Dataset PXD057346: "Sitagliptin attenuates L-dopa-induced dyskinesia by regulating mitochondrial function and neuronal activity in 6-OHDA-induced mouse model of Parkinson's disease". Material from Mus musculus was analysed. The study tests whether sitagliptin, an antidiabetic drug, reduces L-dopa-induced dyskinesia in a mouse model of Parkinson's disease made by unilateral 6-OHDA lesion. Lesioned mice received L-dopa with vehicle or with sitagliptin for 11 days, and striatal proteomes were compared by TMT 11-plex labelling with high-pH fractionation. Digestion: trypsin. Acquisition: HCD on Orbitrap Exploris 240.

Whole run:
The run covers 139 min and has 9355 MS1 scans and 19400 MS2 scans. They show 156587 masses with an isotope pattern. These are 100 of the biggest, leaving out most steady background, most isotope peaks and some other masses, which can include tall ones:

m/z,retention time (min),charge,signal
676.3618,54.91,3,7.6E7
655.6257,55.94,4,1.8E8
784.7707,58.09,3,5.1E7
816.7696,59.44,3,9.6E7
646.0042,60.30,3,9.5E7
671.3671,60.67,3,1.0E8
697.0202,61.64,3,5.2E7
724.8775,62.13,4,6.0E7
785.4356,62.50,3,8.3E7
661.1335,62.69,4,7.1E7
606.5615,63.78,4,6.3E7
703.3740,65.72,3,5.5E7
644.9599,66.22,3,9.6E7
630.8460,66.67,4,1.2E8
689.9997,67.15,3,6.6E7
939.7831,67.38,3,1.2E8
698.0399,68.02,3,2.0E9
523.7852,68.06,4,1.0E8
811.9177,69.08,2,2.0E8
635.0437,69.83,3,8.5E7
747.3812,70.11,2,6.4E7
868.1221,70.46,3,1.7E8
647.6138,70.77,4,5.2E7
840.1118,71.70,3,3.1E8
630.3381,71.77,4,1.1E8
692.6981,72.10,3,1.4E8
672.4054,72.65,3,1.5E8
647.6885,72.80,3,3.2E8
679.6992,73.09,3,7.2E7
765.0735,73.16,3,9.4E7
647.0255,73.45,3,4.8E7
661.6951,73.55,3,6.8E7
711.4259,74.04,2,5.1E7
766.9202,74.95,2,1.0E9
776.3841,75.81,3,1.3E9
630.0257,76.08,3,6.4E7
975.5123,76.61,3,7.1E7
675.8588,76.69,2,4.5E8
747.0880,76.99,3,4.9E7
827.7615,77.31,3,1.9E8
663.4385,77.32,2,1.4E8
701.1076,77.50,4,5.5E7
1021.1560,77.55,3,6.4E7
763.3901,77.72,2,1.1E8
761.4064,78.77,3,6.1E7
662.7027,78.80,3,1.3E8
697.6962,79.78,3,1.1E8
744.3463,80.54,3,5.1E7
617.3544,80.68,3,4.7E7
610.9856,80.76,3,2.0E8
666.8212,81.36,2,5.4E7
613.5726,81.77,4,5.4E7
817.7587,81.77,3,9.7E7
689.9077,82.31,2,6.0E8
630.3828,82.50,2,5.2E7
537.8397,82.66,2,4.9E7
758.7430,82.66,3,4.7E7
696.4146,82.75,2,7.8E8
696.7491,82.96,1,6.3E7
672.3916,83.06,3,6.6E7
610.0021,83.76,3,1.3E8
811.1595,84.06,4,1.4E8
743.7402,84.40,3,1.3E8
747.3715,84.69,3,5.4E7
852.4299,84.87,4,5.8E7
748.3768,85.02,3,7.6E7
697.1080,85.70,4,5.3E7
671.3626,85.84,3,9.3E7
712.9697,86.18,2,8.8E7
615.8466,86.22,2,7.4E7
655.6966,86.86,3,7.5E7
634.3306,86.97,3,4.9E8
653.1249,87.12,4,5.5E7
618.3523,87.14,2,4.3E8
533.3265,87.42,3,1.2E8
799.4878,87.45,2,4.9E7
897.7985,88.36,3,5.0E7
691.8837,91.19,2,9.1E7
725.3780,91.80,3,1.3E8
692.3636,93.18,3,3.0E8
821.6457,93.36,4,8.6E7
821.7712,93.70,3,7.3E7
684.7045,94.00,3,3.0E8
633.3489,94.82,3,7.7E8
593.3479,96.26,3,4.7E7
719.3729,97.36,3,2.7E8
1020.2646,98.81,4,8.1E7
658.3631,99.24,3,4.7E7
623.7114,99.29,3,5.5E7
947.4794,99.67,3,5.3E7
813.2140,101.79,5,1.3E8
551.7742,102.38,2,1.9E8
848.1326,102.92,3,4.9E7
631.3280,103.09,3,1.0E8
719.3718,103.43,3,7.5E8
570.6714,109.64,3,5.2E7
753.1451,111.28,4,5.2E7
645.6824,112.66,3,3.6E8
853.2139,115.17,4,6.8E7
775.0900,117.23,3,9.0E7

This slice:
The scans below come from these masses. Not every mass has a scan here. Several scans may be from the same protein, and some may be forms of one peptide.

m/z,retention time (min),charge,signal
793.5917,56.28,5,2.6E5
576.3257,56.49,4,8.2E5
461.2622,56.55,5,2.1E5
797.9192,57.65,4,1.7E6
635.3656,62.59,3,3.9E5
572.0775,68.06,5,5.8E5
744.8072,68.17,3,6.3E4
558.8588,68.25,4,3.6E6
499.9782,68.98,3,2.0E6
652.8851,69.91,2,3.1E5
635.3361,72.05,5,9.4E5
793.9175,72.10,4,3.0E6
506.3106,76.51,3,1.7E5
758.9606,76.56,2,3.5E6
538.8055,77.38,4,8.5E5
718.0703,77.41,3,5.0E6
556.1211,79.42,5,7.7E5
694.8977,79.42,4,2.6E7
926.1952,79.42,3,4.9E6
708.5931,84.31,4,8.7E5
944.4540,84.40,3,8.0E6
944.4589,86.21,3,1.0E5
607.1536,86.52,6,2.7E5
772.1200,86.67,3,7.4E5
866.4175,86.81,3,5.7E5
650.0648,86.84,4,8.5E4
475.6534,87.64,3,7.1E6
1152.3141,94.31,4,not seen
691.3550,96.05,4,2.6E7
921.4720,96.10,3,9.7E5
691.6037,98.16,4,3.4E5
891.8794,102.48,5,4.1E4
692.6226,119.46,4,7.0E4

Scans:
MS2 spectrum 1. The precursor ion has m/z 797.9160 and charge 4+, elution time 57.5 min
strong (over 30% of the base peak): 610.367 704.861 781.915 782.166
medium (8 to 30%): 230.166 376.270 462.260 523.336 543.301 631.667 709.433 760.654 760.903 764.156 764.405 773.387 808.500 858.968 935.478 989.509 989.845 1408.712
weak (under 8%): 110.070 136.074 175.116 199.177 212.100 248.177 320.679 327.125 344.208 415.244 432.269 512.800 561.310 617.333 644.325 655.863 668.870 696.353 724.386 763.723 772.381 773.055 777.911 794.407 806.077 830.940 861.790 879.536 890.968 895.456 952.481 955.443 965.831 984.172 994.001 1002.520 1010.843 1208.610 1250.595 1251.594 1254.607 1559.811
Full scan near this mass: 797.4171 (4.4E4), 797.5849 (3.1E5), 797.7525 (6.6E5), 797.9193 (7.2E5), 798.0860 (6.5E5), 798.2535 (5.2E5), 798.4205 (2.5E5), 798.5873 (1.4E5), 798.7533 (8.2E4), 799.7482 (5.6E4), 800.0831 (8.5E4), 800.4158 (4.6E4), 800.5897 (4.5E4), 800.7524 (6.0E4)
Interpretation: (+229.16)-NAQPPIRDATDLRENM(+15.99)QNAVVSFK(+229.16), probability 90%
Source protein: Inactive phospholipase C-like protein 2 (Plcl2, Q8K394)
What each peak is: 230.166 whole tag, 344.208 b(1), 376.270 y(1), 415.244 b(2), 523.336 y(2), 543.301 b(3), 561.310 b(8)²⁺, 610.367 y(3), 696.353 b(11)-NH3²⁺, 704.861 b(11)²⁺, 709.433 y(4), 781.915 prec-CH4SO⁴⁺, 782.166 prec-CH4SO⁴⁺ M+1, 808.500 y(5), 830.940 b(13)-NH3²⁺, 858.968 y(13)-CH4SO²⁺, 879.536 y(6), 890.968 y(13)²⁺, 895.456 b(14)-NH3²⁺, 952.481 b(15)-NH3²⁺, 1408.712 b(11)

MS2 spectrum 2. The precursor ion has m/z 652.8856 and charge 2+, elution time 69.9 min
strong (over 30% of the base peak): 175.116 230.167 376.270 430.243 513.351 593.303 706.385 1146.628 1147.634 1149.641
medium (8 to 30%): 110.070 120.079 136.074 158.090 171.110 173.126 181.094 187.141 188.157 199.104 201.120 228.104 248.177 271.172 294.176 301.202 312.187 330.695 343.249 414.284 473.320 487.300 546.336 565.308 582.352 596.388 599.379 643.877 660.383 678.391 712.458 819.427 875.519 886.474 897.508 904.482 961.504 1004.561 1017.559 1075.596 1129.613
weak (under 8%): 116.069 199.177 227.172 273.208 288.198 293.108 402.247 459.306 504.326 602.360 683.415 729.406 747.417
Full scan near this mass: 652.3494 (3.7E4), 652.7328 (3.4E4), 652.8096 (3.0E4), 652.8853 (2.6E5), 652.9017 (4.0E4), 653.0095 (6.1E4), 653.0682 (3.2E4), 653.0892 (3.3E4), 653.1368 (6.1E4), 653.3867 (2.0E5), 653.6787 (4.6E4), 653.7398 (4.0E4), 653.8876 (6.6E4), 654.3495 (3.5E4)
Interpretation: (+229.16)-AEYIPTIIR, probability 99%
Source protein: NMDA receptor synaptonuclear signaling and neuronal migration factor (Nsmf, Q99NF2)
What each peak is: 136.074 imm. Y, 158.090 y(1)-NH3, 171.110 int. PT-CO, 175.116 y(1), 181.094 int. PT-H2O, 199.104 int. PT, 199.177 int. II-CO, 227.172 int. II, 230.167 whole tag, 271.172 y(2)-NH3, 273.208 a(1), 288.198 y(2), 293.108 int. EY, 294.176 int. IPT-H2O, 301.202 b(1), 312.187 int. IPT, 402.247 a(2), 430.243 b(2), 565.308 a(3), 582.352 y(5)-NH3, 593.303 b(3), 599.379 y(5), 643.877 prec-H2O²⁺, 678.391 a(4), 706.385 b(4), 712.458 y(6), 875.519 y(7), 886.474 b(6)-H2O, 904.482 b(6), 1004.561 y(8), 1017.559 b(7)

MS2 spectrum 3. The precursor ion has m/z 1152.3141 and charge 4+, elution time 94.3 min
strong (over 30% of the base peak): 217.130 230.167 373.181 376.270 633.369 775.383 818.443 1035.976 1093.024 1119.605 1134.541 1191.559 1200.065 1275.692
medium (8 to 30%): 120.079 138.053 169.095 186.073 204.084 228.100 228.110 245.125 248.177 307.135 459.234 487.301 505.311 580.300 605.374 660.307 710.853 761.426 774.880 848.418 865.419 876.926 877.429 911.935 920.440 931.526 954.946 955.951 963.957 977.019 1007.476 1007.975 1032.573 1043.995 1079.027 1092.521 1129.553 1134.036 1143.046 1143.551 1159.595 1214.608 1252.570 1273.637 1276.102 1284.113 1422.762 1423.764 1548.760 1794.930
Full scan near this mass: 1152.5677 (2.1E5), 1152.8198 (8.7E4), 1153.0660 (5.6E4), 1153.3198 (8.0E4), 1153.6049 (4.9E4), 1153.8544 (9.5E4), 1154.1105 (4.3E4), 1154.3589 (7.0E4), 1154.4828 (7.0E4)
Interpretation: (+229.16)-NDNK(+229.16)NDNFQFGSSSGLTNPASSAPFQFGVSTLGQQEK(+229.16), probability 99%
Source protein: Nuclear pore complex protein Nup153 (Nup153, E9Q3G8)
What each peak is: 120.079 imm. F, 169.095 int. PA, 217.130 int. PF-CO, 230.167 whole tag, 245.125 int. PF, 373.181 int. PFQ, 376.270 y(1), 459.234 b(2), 487.301 y(2)-H2O, 505.311 y(2), 580.300 b(6)²⁺, 633.369 y(3), 710.853 b(8)²⁺, 761.426 y(4), 774.880 b(9)²⁺, 775.383 b(9)²⁺ M+1, 818.443 y(5), 848.418 b(10)²⁺, 876.926 b(11)²⁺, 877.429 b(11)²⁺ M+1, 911.935 b(12)-NH3²⁺, 920.440 b(12)²⁺, 931.526 y(6), 954.946 b(13)-H2O²⁺, 963.957 b(13)²⁺, 1007.476 b(14)²⁺, 1007.975 b(14)²⁺ M+1, 1032.573 y(7), 1035.976 b(15)²⁺, 1092.521 b(16)²⁺, 1093.024 b(16)²⁺ M+1, 1119.605 y(8), 1134.036 b(17)-H2O²⁺, 1134.541 b(17)-NH3²⁺, 1143.046 b(17)²⁺, 1143.551 b(17)²⁺ M+1, 1159.595 b(6), 1191.559 b(18)-NH3²⁺, 1200.065 b(18)²⁺, 1273.637 b(7), 1275.692 y(10), 1284.113 b(20)²⁺, 1422.762 y(11), 1423.764 y(11) M+1, 1548.760 b(9), 1794.930 y(14)

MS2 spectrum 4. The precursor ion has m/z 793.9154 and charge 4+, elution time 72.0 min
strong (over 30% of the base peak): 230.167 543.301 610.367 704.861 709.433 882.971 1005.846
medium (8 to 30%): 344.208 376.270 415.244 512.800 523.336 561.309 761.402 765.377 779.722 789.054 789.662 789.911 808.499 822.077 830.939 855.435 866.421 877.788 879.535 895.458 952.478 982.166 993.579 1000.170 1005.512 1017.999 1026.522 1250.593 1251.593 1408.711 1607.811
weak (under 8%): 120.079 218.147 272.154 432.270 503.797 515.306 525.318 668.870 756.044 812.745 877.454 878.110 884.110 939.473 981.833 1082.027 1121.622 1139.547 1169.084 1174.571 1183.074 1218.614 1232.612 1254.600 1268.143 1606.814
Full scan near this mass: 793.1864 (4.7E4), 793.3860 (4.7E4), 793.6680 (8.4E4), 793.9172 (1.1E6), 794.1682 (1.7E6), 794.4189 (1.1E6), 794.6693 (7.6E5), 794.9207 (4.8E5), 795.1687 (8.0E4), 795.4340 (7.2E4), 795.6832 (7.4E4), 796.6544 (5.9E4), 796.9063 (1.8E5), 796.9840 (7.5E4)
Compared with scan 1, this peptide measures about 16.00 Da lighter. The peaks in common include that scan's b(11), b(11)²⁺, y(1), y(2), y(3), y(4), y(5) and y(6). Shifted by that mass, divided by the ion's charge: that scan's y(13)²⁺ to 882.971.
Interpretation: (+229.16)-NAQPPIRDATDLRENMQNAVVSFK(+229.16), probability 99%
Source protein: Inactive phospholipase C-like protein 2 (Plcl2, Q8K394)
What each peak is: 120.079 imm. F, 230.167 whole tag, 344.208 b(1), 376.270 y(1), 415.244 b(2), 503.797 b(7)²⁺, 515.306 a(3), 523.336 y(2), 543.301 b(3), 561.309 b(8)²⁺, 610.367 y(3), 704.861 b(11)²⁺, 709.433 y(4), 761.402 b(12)²⁺, 765.377 b(18)³⁺, 789.054 b(19)³⁺, 789.662 prec-NH3⁴⁺, 789.911 prec-NH3⁴⁺ M+1, 808.499 y(5), 822.077 b(20)³⁺, 830.939 b(13)-NH3²⁺, 877.454 y(21)³⁺, 877.788 y(21)³⁺ M+1, 879.535 y(6), 882.971 y(13)²⁺, 884.110 b(22)³⁺, 895.458 b(14)-NH3²⁺, 952.478 b(15)-NH3²⁺, 993.579 y(7), 1017.999 b(16)-NH3²⁺, 1082.027 b(17)-NH3²⁺, 1174.571 b(19)-NH3²⁺, 1183.074 b(19)²⁺, 1232.612 b(20)²⁺, 1408.711 b(11)

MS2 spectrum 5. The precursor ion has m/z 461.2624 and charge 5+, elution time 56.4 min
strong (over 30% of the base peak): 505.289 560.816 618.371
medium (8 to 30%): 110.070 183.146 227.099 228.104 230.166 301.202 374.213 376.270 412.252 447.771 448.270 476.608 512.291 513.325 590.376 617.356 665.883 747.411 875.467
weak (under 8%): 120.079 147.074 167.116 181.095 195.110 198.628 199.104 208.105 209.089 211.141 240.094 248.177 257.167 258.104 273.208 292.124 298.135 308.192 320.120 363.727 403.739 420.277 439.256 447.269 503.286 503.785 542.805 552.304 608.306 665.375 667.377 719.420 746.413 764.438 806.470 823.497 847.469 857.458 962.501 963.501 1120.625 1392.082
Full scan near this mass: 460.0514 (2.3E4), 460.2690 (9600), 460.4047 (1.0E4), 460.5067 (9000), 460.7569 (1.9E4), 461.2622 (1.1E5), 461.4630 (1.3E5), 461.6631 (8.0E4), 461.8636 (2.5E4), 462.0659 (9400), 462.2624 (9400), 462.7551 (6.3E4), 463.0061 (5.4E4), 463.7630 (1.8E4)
Interpretation: (+229.16)-AFGLEQPPLPEAPGRHK(+229.16), probability 99%
Source protein: NMDA receptor synaptonuclear signaling and neuronal migration factor (Nsmf, Q99NF2)
What each peak is: 110.070 imm. H, 120.079 imm. F, 167.116 int. PP-CO, 183.146 int. PL-CO, 195.110 int. PP, 199.104 int. PE-CO, 209.089 int. PE-H2O, 211.141 int. PL, 227.099 int. PE, 230.166 whole tag, 240.094 int. EQ-H2O, 257.167 y(2)²⁺, 258.104 int. EQ, 273.208 a(1), 298.135 int. PEA, 301.202 b(1), 308.192 int. PPL, 363.727 y(4)²⁺, 374.213 y(8)³⁺, 376.270 y(1), 403.739 y(5)-NH3²⁺, 412.252 y(5)²⁺, 420.277 a(2), 439.256 y(6)-NH3²⁺, 447.771 y(6)²⁺, 448.270 b(2), 476.608 y(11)³⁺, 503.286 y(7)-H2O²⁺, 503.785 y(7)-H2O²⁺ M+1, 505.289 b(3), 512.291 y(7)²⁺, 513.325 y(2), 552.304 y(8)-NH3²⁺, 560.816 y(8)²⁺, 590.376 a(4), 608.306 int. PEAPGR, 617.356 y(9)²⁺, 618.371 b(4), 665.883 y(10)²⁺, 719.420 a(5), 747.411 b(5), 806.470 y(5)-NH3, 823.497 y(5), 847.469 a(6), 857.458 b(6)-H2O, 875.467 b(6), 1120.625 y(8)

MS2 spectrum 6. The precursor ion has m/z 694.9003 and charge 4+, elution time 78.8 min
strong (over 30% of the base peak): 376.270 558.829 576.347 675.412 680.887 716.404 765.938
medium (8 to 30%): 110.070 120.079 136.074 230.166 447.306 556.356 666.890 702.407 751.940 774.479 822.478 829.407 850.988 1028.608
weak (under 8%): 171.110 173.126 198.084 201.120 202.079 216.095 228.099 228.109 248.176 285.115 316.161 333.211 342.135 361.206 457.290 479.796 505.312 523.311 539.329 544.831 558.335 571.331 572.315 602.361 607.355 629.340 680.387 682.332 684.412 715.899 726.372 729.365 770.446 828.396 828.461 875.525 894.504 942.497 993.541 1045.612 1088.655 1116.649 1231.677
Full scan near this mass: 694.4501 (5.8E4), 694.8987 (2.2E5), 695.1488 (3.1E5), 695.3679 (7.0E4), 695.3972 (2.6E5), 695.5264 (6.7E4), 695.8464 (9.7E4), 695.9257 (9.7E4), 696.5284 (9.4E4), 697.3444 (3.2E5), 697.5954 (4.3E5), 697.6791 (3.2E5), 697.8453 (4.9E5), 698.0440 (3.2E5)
Interpretation: (+229.16)-ELK(+229.16)ESAPFAVIGSNTVVEAK(+229.16), probability 99%
Source protein: Septin-5 (Septin5, Q9Z2Q6)
What each peak is: 120.079 imm. F, 171.110 int. AV, 173.126 int. TV-CO, 198.084 int. NT-H2O, 201.120 int. TV, 202.079 int. SN, 216.095 int. NT, 230.166 whole tag, 316.161 int. APF, 376.270 y(1), 447.306 y(2), 479.796 b(4)²⁺, 523.311 b(5)²⁺, 558.335 y(3)-H2O, 558.829 b(6)²⁺, 576.347 y(3), 607.355 b(7)²⁺, 675.412 y(4), 680.887 b(8)²⁺, 716.404 b(9)²⁺, 765.938 b(10)²⁺, 774.479 y(5), 822.478 b(11)²⁺, 850.988 b(12)²⁺, 875.525 y(6), 894.504 b(13)²⁺, 993.541 b(15)-NH3²⁺, 1045.612 b(5), 1088.655 a(6), 1116.649 b(6)

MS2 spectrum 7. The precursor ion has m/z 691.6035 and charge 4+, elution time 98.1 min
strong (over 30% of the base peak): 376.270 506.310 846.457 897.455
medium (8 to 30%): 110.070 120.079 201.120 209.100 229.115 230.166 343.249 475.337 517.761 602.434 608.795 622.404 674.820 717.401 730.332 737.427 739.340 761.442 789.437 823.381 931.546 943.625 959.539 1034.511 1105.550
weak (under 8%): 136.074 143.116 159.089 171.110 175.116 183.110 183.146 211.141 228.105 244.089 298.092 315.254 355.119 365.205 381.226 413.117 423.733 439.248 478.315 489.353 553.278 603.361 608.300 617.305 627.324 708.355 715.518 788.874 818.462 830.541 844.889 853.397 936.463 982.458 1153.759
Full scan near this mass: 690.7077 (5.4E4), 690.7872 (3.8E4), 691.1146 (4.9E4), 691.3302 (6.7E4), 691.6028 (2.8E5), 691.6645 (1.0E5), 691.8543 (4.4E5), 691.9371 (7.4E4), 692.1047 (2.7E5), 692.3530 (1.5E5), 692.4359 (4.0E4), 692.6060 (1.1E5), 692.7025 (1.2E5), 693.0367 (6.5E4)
Interpretation: (+229.16)-LYPWGIVEVEN(+0.98)QAHC(+57.02)DFVK(+229.16), probability 95%
Source protein: Septin-5 (Septin5, Q9Z2Q6)
What each peak is: 110.070 imm. H, 120.079 imm. F, 136.074 imm. Y, 143.116 int. GI-CO, 159.089 imm. W, 171.110 int. GI, 201.120 int. VE-CO, 209.100 int. AH, 229.115 int. VE, 230.166 whole tag, 244.089 int. N(+0.98)Q, 298.092 int. HC(+57.02), 315.254 a(1), 343.249 b(1), 376.270 y(1), 413.117 int. HC(+57.02)D, 475.337 y(2), 478.315 a(2), 506.310 b(2), 517.761 y(6)²⁺, 553.278 y(7)²⁺, 603.361 b(3), 608.300 y(8)-H2O²⁺, 608.795 y(8)-NH3²⁺, 617.305 y(8)²⁺, 622.404 y(3), 674.820 y(9)²⁺, 730.332 y(10)-H2O²⁺, 737.427 y(4), 739.340 y(10)²⁺, 761.442 a(4), 788.874 y(11)²⁺, 789.437 b(4), 818.462 a(5), 846.457 b(5), 853.397 y(12)²⁺, 897.455 y(5), 931.546 a(6), 959.539 b(6), 1034.511 y(6), 1105.550 y(7)

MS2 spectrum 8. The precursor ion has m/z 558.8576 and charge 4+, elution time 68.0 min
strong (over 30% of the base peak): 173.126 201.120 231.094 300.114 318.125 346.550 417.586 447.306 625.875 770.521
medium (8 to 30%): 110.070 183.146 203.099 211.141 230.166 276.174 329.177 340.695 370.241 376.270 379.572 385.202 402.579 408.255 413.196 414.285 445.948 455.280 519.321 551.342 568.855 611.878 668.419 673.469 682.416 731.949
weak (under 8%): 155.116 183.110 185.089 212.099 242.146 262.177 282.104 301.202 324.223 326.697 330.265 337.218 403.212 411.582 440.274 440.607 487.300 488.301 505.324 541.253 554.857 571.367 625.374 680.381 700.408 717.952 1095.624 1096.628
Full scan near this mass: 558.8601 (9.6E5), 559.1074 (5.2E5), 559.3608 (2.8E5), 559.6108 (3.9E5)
Interpretation: (+229.16)-ALHEK(+229.16)VNIVPLIAK(+229.16), probability 99%
Source protein: Septin-5 (Septin5, Q9Z2Q6)
What each peak is: 110.070 imm. H, 183.146 int. PL-CO, 211.141 int. PL, 230.166 whole tag, 276.174 b(3)²⁺, 301.202 b(1), 324.223 int. PLI, 340.695 b(4)²⁺, 346.550 b(5)³⁺, 376.270 y(1), 379.572 b(6)³⁺, 414.285 b(2), 417.586 b(7)³⁺, 447.306 y(2), 455.280 b(8)³⁺, 487.300 int. EK(+229.16), 488.301 b(9)³⁺, 519.321 b(5)²⁺, 551.342 b(3), 568.855 b(6)²⁺, 571.367 int. K(+229.16)VN, 625.875 b(7)²⁺, 673.469 y(4), 680.381 b(4), 682.416 b(8)²⁺, 700.408 int. EK(+229.16)VN, 731.949 b(9)²⁺, 770.521 y(5)

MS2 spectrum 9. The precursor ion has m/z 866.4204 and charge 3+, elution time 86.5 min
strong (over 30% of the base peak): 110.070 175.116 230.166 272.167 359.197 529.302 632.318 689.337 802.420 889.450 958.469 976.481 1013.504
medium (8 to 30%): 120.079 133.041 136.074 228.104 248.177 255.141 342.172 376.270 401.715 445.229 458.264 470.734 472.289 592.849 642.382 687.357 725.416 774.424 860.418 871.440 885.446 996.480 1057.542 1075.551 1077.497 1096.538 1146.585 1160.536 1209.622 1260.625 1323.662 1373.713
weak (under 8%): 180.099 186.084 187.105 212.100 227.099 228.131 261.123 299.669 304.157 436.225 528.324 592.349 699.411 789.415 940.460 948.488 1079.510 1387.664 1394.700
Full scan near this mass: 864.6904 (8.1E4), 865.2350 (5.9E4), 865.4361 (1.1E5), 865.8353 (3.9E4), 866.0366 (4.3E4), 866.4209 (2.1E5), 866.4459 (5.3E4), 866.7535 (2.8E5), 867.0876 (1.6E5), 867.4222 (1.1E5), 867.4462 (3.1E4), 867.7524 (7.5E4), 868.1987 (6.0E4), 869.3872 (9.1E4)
Interpretation: (+229.16)-ELC(+57.02)GLSSVANLM(+15.99)QC(+57.02)M(+15.99)LAVSPR, probability 99%
Source protein: Inactive phospholipase C-like protein 2 (Plcl2, Q8K394)
What each peak is: 133.041 imm. C(cam), 175.116 y(1), 186.084 int. AN, 187.105 int. SV, 228.131 int. NL, 230.166 whole tag, 255.141 y(2)-NH3, 261.123 int. LM(+15.99), 272.167 y(2), 342.172 y(3)-NH3, 359.197 y(3), 458.264 y(4), 472.289 b(2), 529.302 y(5), 632.318 b(3), 642.382 y(6), 689.337 b(4), 725.416 y(7)-CH4SO, 774.424 a(5), 789.415 y(7), 802.420 b(5), 860.418 prec-H2O³⁺, 871.440 b(6)-H2O, 885.446 y(8)-CH4SO, 889.450 b(6), 948.488 a(7), 958.469 b(7)-H2O, 976.481 b(7), 1013.504 y(9)-CH4SO, 1057.542 b(8)-H2O, 1075.551 b(8), 1077.497 y(9), 1146.585 b(9), 1160.536 y(10)-CH4SO, 1260.625 b(10), 1373.713 b(11), 1387.664 y(12)-CH4SO

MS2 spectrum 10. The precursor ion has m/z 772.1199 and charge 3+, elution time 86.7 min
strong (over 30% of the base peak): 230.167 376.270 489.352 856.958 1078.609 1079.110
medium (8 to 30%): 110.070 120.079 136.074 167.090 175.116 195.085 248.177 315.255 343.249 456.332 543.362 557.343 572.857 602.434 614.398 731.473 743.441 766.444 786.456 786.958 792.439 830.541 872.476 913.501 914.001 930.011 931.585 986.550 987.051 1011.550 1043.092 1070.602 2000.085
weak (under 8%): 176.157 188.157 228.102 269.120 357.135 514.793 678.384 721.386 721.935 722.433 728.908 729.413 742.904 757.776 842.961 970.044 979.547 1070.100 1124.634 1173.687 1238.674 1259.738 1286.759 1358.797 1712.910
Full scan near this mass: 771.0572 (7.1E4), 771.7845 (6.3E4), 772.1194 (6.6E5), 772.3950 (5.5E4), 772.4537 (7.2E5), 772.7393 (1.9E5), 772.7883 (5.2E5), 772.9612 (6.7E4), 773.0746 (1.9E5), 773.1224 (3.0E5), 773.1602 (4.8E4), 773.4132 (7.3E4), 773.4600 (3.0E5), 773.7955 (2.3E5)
Interpretation: (+229.16)-LLSAEERINQTVEILK(+229.16), probability 99%
Source protein: Septin-5 (Septin5, Q9Z2Q6)
What each peak is: 230.167 whole tag, 315.255 a(1), 343.249 b(1), 376.270 y(1), 456.332 b(2), 489.352 y(2), 514.793 b(7)²⁺, 543.362 b(3), 602.434 y(3), 614.398 b(4), 721.935 y(10)²⁺, 722.433 y(10)²⁺ M+1, 731.473 y(4), 742.904 b(11)²⁺, 743.441 b(5), 766.444 prec-NH3³⁺, 786.456 y(11)²⁺, 786.958 y(11)²⁺ M+1, 792.439 b(12)²⁺, 830.541 y(5), 856.958 b(13)²⁺, 872.476 b(6), 913.501 b(14)²⁺, 914.001 b(14)²⁺ M+1, 930.011 y(14)²⁺, 931.585 y(6), 970.044 b(15)²⁺, 986.550 y(15)²⁺, 987.051 y(15)²⁺ M+1, 1011.550 b(7)-NH3, 1124.634 b(8)-NH3, 1173.687 y(8), 1238.674 b(9)-NH3, 1286.759 y(9), 1712.910 b(13)

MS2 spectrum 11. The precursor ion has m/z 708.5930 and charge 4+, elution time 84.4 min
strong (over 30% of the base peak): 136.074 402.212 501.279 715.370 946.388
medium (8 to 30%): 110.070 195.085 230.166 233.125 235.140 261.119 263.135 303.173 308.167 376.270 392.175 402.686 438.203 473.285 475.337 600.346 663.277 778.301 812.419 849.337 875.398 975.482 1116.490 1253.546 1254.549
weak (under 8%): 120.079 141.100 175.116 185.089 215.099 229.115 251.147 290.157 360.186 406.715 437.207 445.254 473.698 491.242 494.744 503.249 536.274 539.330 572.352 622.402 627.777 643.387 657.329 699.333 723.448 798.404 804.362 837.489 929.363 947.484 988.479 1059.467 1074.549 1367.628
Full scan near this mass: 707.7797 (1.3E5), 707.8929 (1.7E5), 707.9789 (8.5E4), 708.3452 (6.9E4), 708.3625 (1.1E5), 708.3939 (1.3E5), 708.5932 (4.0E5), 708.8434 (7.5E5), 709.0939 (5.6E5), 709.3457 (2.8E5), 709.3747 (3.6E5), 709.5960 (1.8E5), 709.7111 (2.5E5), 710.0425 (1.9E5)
Interpretation: (+229.16)-GDVVDPYVYVEIHGIPADC(+57.02)AEQR, probability 99%
Source protein: Inactive phospholipase C-like protein 2 (Plcl2, Q8K394)
What each peak is: 110.070 imm. H, 136.074 imm. Y, 175.116 y(1), 195.085 int. HG, 215.099 int. DV, 229.115 int. VE, 230.166 whole tag, 233.125 int. PY-CO, 235.140 int. YV-CO, 251.147 int. IH, 261.119 int. PY, 263.135 int. YV, 303.173 y(2), 308.167 int. IHG, 360.186 int. PYV, 392.175 int. YVE, 402.212 b(2), 437.207 int. EIHG, 473.285 a(3), 473.698 y(8)²⁺, 491.242 int. VYVE, 501.279 b(3), 503.249 y(4), 572.352 a(4), 600.346 b(4), 663.277 y(5), 715.370 b(5), 778.301 y(6), 812.419 b(6), 849.337 y(7), 929.363 y(8)-NH3, 946.388 y(8), 947.484 a(7), 975.482 b(7), 1059.467 y(9), 1074.549 b(8), 1116.490 y(10), 1253.546 y(11), 1254.549 y(11) M+1

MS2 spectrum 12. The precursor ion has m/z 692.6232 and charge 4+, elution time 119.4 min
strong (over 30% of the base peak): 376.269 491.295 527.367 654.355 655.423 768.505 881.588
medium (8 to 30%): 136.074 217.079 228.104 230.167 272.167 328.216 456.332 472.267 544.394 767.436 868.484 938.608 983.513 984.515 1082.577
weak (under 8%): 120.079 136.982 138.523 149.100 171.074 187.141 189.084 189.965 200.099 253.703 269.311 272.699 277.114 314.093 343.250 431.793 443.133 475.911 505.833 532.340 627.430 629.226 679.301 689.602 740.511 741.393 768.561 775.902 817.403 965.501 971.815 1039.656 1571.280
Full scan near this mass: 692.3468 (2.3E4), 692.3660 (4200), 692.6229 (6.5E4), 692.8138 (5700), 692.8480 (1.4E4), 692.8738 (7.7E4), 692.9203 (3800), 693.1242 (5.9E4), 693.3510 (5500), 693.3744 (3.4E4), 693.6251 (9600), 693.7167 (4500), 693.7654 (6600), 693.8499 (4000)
Interpretation: (+229.16)-LLAQLLGTSEEDSVVDTIYDK(+229.16), probability 99%
Source protein: MYG1 exonuclease (Myg1, Q9JK81)
What each peak is: 136.074 imm. Y, 171.074 int. TS-H2O, 189.084 int. TS, 200.099 int. AQ, 217.079 int. SE, 230.167 whole tag, 343.250 b(1), 376.269 y(1), 456.332 b(2), 491.295 y(2), 527.367 b(3), 627.430 a(4), 654.355 y(3), 655.423 b(4), 740.511 a(5), 767.436 y(4), 768.505 b(5), 868.484 y(5), 881.588 b(6), 938.608 b(7), 965.501 y(6)-H2O, 983.513 y(6), 984.515 y(6) M+1, 1039.656 b(8), 1082.577 y(7)

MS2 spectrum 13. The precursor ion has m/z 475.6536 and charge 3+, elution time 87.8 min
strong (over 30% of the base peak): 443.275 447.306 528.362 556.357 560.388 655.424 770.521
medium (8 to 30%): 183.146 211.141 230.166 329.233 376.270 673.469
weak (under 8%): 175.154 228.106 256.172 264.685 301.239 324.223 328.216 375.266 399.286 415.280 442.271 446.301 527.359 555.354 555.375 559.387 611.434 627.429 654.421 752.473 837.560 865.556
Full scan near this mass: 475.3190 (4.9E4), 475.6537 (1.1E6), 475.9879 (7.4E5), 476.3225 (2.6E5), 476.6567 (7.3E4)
Against scan 8, this peptide measures about 807.46 Da lighter. Recurring here: scan 8's y(1), y(2), y(4) and y(5).
Interpretation: (+229.16)-VNIVPLIAK(+229.16), probability 60% / (+229.16)-VNIVPILAK(+229.16), probability 35%
The sequence fits with Ile and with Leu.
Source protein: Septin-5 (Septin5, Q9Z2Q6) (or a close relative)
What each peak is under the best match: 183.146 int. PL-CO, 211.141 int. PL, 230.166 whole tag, 301.239 a(1), 324.223 int. PLI, 329.233 b(1), 376.270 y(1), 415.280 a(2), 443.275 b(2), 447.306 y(2), 528.362 a(3), 556.357 b(3), 560.388 y(3), 627.429 a(4), 655.424 b(4), 673.469 y(4), 752.473 b(5), 770.521 y(5), 837.560 a(6), 865.556 b(6)

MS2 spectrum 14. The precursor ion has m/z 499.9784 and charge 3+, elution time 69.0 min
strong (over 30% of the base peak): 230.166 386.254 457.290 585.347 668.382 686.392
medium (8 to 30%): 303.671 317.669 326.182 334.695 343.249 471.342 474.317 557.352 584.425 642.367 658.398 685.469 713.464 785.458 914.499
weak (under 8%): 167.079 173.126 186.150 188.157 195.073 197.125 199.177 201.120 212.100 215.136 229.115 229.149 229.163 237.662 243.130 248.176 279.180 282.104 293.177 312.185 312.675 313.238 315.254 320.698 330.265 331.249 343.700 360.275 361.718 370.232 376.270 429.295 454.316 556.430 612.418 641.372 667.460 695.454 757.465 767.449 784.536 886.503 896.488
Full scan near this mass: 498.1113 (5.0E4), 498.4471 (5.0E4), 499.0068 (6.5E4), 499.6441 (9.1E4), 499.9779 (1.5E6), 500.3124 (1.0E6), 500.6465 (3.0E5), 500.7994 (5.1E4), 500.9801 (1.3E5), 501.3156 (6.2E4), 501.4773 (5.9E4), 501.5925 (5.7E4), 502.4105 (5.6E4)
Interpretation: unknown

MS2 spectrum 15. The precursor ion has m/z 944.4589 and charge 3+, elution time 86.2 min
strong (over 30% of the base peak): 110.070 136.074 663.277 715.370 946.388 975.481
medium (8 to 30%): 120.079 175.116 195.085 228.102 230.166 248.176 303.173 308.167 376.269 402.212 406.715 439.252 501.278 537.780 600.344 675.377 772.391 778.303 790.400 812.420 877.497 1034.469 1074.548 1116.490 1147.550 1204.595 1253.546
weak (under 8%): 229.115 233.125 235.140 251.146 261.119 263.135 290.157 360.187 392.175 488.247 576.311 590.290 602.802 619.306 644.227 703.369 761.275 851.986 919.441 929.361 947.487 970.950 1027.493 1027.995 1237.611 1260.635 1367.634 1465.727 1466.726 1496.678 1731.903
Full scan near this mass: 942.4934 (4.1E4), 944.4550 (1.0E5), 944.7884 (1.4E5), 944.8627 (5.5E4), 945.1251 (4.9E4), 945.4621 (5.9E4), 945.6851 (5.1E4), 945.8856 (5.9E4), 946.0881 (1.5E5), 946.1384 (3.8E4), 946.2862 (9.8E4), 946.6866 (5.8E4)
Same neutral mass as scan 11, in a different charge state, but 2 min later. The peaks in common include scan 11's b(8), y(1), y(2), y(5), y(6), y(8), y(10) and y(11).
Interpretation: (+229.16)-GDVVDPYVYVEIHGIPADC(+57.02)AEQR, probability 99%
Source protein: Inactive phospholipase C-like protein 2 (Plcl2, Q8K394)
What each peak is: 110.070 imm. H, 136.074 imm. Y, 175.116 y(1), 195.085 int. HG, 229.115 int. VE, 230.166 whole tag, 233.125 int. PY-CO, 235.140 int. YV-CO, 251.146 int. IH, 261.119 int. PY, 263.135 int. YV, 303.173 y(2), 308.167 int. IHG, 360.187 int. PYV, 392.175 int. YVE, 402.212 b(2), 501.278 b(3), 600.344 b(4), 644.227 int. PADC(+57.02)AE, 663.277 y(5), 715.370 b(5), 761.275 y(6)-NH3, 778.303 y(6), 812.420 b(6), 929.361 y(8)-NH3, 946.388 y(8), 947.487 a(7), 975.481 b(7), 1074.548 b(8), 1116.490 y(10), 1237.611 b(9), 1253.546 y(11), 1465.727 b(11), 1466.726 b(11) M+1

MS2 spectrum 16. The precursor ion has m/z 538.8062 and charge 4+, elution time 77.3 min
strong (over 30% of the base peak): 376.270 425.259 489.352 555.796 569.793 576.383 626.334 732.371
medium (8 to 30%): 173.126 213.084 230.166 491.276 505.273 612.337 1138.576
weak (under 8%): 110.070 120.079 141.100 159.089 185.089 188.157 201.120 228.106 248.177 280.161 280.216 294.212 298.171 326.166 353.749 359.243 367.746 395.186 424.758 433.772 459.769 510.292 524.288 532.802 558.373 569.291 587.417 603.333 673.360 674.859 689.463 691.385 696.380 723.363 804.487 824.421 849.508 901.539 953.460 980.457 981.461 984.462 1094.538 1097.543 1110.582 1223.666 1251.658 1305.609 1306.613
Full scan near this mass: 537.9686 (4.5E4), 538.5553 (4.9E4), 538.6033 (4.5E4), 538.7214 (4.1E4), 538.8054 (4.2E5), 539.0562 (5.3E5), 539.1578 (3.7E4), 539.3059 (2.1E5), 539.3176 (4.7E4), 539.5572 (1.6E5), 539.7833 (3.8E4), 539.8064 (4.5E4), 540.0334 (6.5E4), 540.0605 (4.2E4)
Interpretation: (+229.16)-K(+229.16)FDC(+57.02)ELPDISLK(+229.16), probability 99%
Source protein: RB1-inducible coiled-coil protein 1 (Rb1cc1, Q9ESK9)
What each peak is: 120.079 imm. F, 173.126 int. IS-CO, 185.089 int. PD-CO, 201.120 int. IS, 213.084 int. PD, 230.166 whole tag, 294.212 b(1)²⁺, 326.166 int. LPD, 359.243 y(1)-NH3, 367.746 b(2)²⁺, 376.270 y(1), 425.259 b(3)²⁺, 489.352 y(2), 505.273 b(4)²⁺, 558.373 y(3)-H2O, 569.793 b(5)²⁺, 576.383 y(3), 587.417 b(1), 626.334 b(6)²⁺, 674.859 b(7)²⁺, 689.463 y(4), 723.363 b(8)-H2O²⁺, 732.371 b(8)²⁺, 804.487 y(5), 849.508 b(3), 901.539 y(6), 1110.582 a(5), 1138.576 b(5), 1223.666 a(6), 1251.658 b(6)

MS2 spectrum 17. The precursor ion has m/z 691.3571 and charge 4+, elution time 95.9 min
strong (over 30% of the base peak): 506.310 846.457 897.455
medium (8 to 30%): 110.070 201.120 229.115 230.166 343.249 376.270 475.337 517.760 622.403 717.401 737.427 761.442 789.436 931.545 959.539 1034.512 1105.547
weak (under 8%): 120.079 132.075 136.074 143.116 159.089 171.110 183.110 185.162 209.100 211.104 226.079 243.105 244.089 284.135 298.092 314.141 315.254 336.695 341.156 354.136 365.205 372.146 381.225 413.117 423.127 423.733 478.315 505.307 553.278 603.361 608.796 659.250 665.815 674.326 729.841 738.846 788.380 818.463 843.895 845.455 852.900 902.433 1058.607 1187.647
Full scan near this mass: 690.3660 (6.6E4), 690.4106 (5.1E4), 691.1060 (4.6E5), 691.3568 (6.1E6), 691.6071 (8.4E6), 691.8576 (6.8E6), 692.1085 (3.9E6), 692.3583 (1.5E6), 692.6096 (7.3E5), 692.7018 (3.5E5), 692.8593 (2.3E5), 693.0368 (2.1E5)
Compared with scan 7, this peptide measures about 0.99 Da lighter. Recurring here: that scan's y(2), y(3), y(4), y(5), y(6), y(6)²⁺, y(7) and y(7)²⁺. Moved by the same mass, divided by the ion's charge: that scan's y(9)²⁺ to 674.326, y(10)²⁺ to 738.846, y(11)²⁺ to 788.380, y(12)²⁺ to 852.900.
Interpretation: (+229.16)-LYPWGIVEVENQAHC(+57.02)DFVK(+229.16), probability 99%
Source protein: Septin-5 (Septin5, Q9Z2Q6)
What each peak is: 110.070 imm. H, 120.079 imm. F, 136.074 imm. Y, 143.116 int. GI-CO, 159.089 imm. W, 171.110 int. GI, 201.120 int. VE-CO, 209.100 int. AH, 211.104 int. VE-H2O, 226.079 int. EN-H2O, 229.115 int. VE, 230.166 whole tag, 243.105 int. NQ, 244.089 int. EN, 284.135 int. PW, 298.092 int. HC(+57.02), 314.141 int. NQA, 315.254 a(1), 341.156 int. PWG, 343.249 b(1), 354.136 int. ENQ-H2O, 372.146 int. ENQ, 376.270 y(1), 413.117 int. HC(+57.02)D, 423.127 int. C(+57.02)DF, 475.337 y(2), 478.315 a(2), 506.310 b(2), 517.760 y(6)²⁺, 553.278 y(7)²⁺, 603.361 b(3), 608.796 y(8)-NH3²⁺, 622.403 y(3), 665.815 y(9)-NH3²⁺, 674.326 y(9)²⁺, 729.841 y(10)-H2O²⁺, 737.427 y(4), 738.846 y(10)²⁺, 761.442 a(4), 788.380 y(11)²⁺, 789.436 b(4), 818.463 a(5), 843.895 y(12)-H2O²⁺, 846.457 b(5), 852.900 y(12)²⁺, 897.455 y(5), 902.433 y(13)²⁺, 931.545 a(6), 959.539 b(6), 1034.512 y(6), 1058.607 b(7), 1105.547 y(7), 1187.647 b(8)

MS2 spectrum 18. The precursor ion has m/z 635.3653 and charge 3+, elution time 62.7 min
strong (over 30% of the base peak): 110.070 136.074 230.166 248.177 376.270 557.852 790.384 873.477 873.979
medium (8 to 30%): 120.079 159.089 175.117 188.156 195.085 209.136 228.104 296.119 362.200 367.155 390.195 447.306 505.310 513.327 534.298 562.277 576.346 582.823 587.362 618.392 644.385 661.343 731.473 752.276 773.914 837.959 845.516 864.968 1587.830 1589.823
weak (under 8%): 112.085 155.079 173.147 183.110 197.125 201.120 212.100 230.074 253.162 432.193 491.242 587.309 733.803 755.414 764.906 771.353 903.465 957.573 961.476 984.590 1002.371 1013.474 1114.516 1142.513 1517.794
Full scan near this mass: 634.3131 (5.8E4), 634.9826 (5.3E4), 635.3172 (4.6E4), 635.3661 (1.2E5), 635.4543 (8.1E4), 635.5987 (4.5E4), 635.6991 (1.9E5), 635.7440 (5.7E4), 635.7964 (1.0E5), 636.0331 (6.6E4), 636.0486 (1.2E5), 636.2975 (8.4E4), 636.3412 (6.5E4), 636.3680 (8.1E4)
Interpretation: (+229.16)-C(+57.02)TAVEIRNIIEK(+229.16), probability 99%
Source protein: RB1-inducible coiled-coil protein 1 (Rb1cc1, Q9ESK9)
What each peak is: 112.085 imm. R-NH3, 230.166 whole tag, 253.162 y(2)²⁺, 362.200 a(1), 376.270 y(1), 390.195 b(1), 491.242 b(2), 505.310 y(2), 557.852 y(7)²⁺, 562.277 b(3), 587.309 b(8)²⁺, 618.392 y(3), 661.343 b(4), 731.473 y(4), 764.906 b(11)²⁺, 790.384 b(5), 845.516 y(5), 903.465 b(6), 984.590 y(6)-NH3

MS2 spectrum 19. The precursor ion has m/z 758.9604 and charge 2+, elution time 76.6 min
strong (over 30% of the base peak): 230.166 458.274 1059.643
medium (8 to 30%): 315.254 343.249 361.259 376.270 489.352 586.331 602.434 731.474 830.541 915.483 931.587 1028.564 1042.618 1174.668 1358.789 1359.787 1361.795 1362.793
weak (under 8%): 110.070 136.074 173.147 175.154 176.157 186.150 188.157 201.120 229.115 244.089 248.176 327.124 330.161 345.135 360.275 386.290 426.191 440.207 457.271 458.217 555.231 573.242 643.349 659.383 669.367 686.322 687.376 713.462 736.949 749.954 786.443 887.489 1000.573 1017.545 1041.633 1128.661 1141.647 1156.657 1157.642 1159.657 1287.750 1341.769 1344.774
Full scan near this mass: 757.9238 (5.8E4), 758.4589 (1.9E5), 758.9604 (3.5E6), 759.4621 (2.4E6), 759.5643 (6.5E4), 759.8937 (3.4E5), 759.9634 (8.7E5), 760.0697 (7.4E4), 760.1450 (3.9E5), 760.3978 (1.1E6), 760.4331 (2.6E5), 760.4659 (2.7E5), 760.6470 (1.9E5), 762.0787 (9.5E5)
Compared with scan 10, the neutral mass is about 797.43 Da lighter. The peaks in common include scan 10's b(1), y(1), y(2), y(3), y(4), y(5) and y(6). Moved by the same mass: scan 10's b(13) to 915.483 (b(6) here).
Interpretation: (+229.16)-IN(+0.98)QTVEILK(+229.16), probability 99%
Source protein: Septin-5 (Septin5, Q9Z2Q6)
What each peak is: 201.120 int. TV, 229.115 int. VE, 230.166 whole tag, 244.089 int. N(+0.98)Q, 315.254 a(1), 327.124 int. N(+0.98)QT-H2O, 330.161 int. TVE, 343.249 b(1), 345.135 int. N(+0.98)QT, 376.270 y(1), 458.217 int. QTVE, 458.274 b(2), 489.352 y(2), 586.331 b(3), 602.434 y(3), 659.383 a(4), 669.367 b(4)-H2O, 687.376 b(4), 713.462 y(4)-H2O, 731.474 y(4), 749.954 prec-H2O²⁺, 786.443 b(5), 830.541 y(5), 887.489 a(6), 915.483 b(6), 931.587 y(6), 1000.573 a(7), 1028.564 b(7), 1041.633 y(7)-H2O, 1042.618 y(7)-NH3, 1059.643 y(7), 1141.647 b(8), 1156.657 y(8)-H2O, 1157.642 y(8)-NH3, 1174.668 y(8)

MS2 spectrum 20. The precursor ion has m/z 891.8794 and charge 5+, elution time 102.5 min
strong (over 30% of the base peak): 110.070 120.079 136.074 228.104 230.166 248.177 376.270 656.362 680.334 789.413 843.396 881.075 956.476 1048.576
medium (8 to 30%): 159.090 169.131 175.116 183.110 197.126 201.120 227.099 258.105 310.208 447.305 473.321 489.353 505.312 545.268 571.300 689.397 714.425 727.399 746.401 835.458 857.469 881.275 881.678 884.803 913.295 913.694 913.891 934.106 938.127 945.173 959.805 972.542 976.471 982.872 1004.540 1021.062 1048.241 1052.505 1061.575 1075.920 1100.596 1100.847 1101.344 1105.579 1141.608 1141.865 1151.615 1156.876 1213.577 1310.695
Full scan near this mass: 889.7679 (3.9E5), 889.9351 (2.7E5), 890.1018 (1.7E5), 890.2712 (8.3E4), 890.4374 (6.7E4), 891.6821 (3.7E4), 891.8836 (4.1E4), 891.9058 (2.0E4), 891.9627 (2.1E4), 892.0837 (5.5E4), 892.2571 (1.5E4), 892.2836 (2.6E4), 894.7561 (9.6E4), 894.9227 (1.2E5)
Interpretation: (+229.16)-TSFDYLQEVPVLTLDVNEDFK(+229.16)DK(+229.16)HESLVEK(+229.16) isolated at M+1, probability 70% / (+229.16)-TSFDYLQEVPVLTLDVN(+0.98)EDFK(+229.16)DK(+229.16)HESLVEK(+229.16), probability 15%
A deamidated peptide is hard to tell from a heavier isotope of the unmodified one.
Source protein: Deoxycytidine kinase (Dck, P43346)
What each peak is under the best match: 110.070 imm. H, 120.079 imm. F, 136.074 imm. Y, 230.166 whole tag, 310.208 int. PVL, 376.270 y(1), 505.312 y(2), 680.334 b(4), 714.425 y(8)²⁺, 835.458 y(15)³⁺, 843.396 b(5), 945.173 y(18)³⁺, 956.476 b(6), 982.872 y(19)³⁺, 1048.241 y(21)³⁺, 1048.576 y(21)³⁺ M+1, 1213.577 b(8)

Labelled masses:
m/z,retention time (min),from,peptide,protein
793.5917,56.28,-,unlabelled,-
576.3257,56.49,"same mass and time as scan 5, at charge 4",(+229.16)-AFGLEQPPLPEAPGRHK(+229.16),Nsmf
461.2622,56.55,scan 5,(+229.16)-AFGLEQPPLPEAPGRHK(+229.16),Nsmf
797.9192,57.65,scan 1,(+229.16)-NAQPPIRDATDLRENM(+15.99)QNAVVSFK(+229.16),Plcl2
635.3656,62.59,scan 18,(+229.16)-C(+57.02)TAVEIRNIIEK(+229.16),Rb1cc1
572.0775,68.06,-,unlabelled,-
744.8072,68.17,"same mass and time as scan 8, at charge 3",(+229.16)-ALHEK(+229.16)VNIVPLIAK(+229.16),Septin5
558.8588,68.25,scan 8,(+229.16)-ALHEK(+229.16)VNIVPLIAK(+229.16),Septin5
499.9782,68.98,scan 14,unlabelled,-
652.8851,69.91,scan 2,(+229.16)-AEYIPTIIR,Nsmf
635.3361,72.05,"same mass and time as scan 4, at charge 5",(+229.16)-NAQPPIRDATDLRENMQNAVVSFK(+229.16),Plcl2
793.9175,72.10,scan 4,(+229.16)-NAQPPIRDATDLRENMQNAVVSFK(+229.16),Plcl2
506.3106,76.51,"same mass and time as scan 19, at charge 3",(+229.16)-IN(+0.98)QTVEILK(+229.16),Septin5
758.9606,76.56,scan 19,(+229.16)-IN(+0.98)QTVEILK(+229.16),Septin5
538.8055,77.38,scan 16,(+229.16)-K(+229.16)FDC(+57.02)ELPDISLK(+229.16),Rb1cc1
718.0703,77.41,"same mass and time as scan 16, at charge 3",(+229.16)-K(+229.16)FDC(+57.02)ELPDISLK(+229.16),Rb1cc1
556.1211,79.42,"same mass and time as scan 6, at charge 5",(+229.16)-ELK(+229.16)ESAPFAVIGSNTVVEAK(+229.16),Septin5
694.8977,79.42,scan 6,(+229.16)-ELK(+229.16)ESAPFAVIGSNTVVEAK(+229.16),Septin5
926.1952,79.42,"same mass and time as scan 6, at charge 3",(+229.16)-ELK(+229.16)ESAPFAVIGSNTVVEAK(+229.16),Septin5
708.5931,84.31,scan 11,(+229.16)-GDVVDPYVYVEIHGIPADC(+57.02)AEQR,Plcl2
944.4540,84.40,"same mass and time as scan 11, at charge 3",(+229.16)-GDVVDPYVYVEIHGIPADC(+57.02)AEQR,Plcl2
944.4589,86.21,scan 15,(+229.16)-GDVVDPYVYVEIHGIPADC(+57.02)AEQR,Plcl2
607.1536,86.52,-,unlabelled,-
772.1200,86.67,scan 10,(+229.16)-LLSAEERINQTVEILK(+229.16),Septin5
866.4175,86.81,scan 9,(+229.16)-ELC(+57.02)GLSSVANLM(+15.99)QC(+57.02)M(+15.99)LAVSPR,Plcl2
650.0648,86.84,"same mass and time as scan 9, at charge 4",(+229.16)-ELC(+57.02)GLSSVANLM(+15.99)QC(+57.02)M(+15.99)LAVSPR,Plcl2
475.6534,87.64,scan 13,(+229.16)-VNIVPLIAK(+229.16) (I or L uncertain),Septin5 (or a close relative)
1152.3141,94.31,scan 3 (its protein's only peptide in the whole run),(+229.16)-NDNK(+229.16)NDNFQFGSSSGLTNPASSAPFQFGVSTLGQQEK(+229.16),Nup153 (rests on one peptide)
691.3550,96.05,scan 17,(+229.16)-LYPWGIVEVENQAHC(+57.02)DFVK(+229.16),Septin5
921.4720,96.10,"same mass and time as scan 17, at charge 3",(+229.16)-LYPWGIVEVENQAHC(+57.02)DFVK(+229.16),Septin5
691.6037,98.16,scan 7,(+229.16)-LYPWGIVEVEN(+0.98)QAHC(+57.02)DFVK(+229.16),Septin5
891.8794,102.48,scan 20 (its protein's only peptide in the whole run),(+229.16)-TSFDYLQEVPVLTLDVNEDFK(+229.16)DK(+229.16)HESLVEK(+229.16) isolated at M+1 (uncertain),Dck (rests on one peptide)
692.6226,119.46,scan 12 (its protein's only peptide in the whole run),(+229.16)-LLAQLLGTSEEDSVVDTIYDK(+229.16),Myg1 (rests on one peptide)

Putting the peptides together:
- Scans 1, 4, 9, 11 and 15: 3 peptides of Inactive phospholipase C-like protein 2 (Plcl2, Q8K394). These scans cover residues 777-799 and 923-967 of its 1128 residues.
- Scans 2 and 5: 2 peptides of NMDA receptor synaptonuclear signaling and neuronal migration factor (Nsmf, Q99NF2). These scans cover residues 183-199 and 360-368 of its 532 residues.
- Scans 6, 7, 8, 10, 13, 17 and 19: 6 peptides of Septin-5 (Septin5, Q9Z2Q6). These scans cover residues 75-90, 177-190, 237-256 and 264-282 of its 369 residues. 1 of the peptides could also come from a close relative.
- Scans 16 and 18: 2 peptides of RB1-inducible coiled-coil protein 1 (Rb1cc1, Q9ESK9). These scans cover residues 568-579 and 838-849 of its 1588 residues.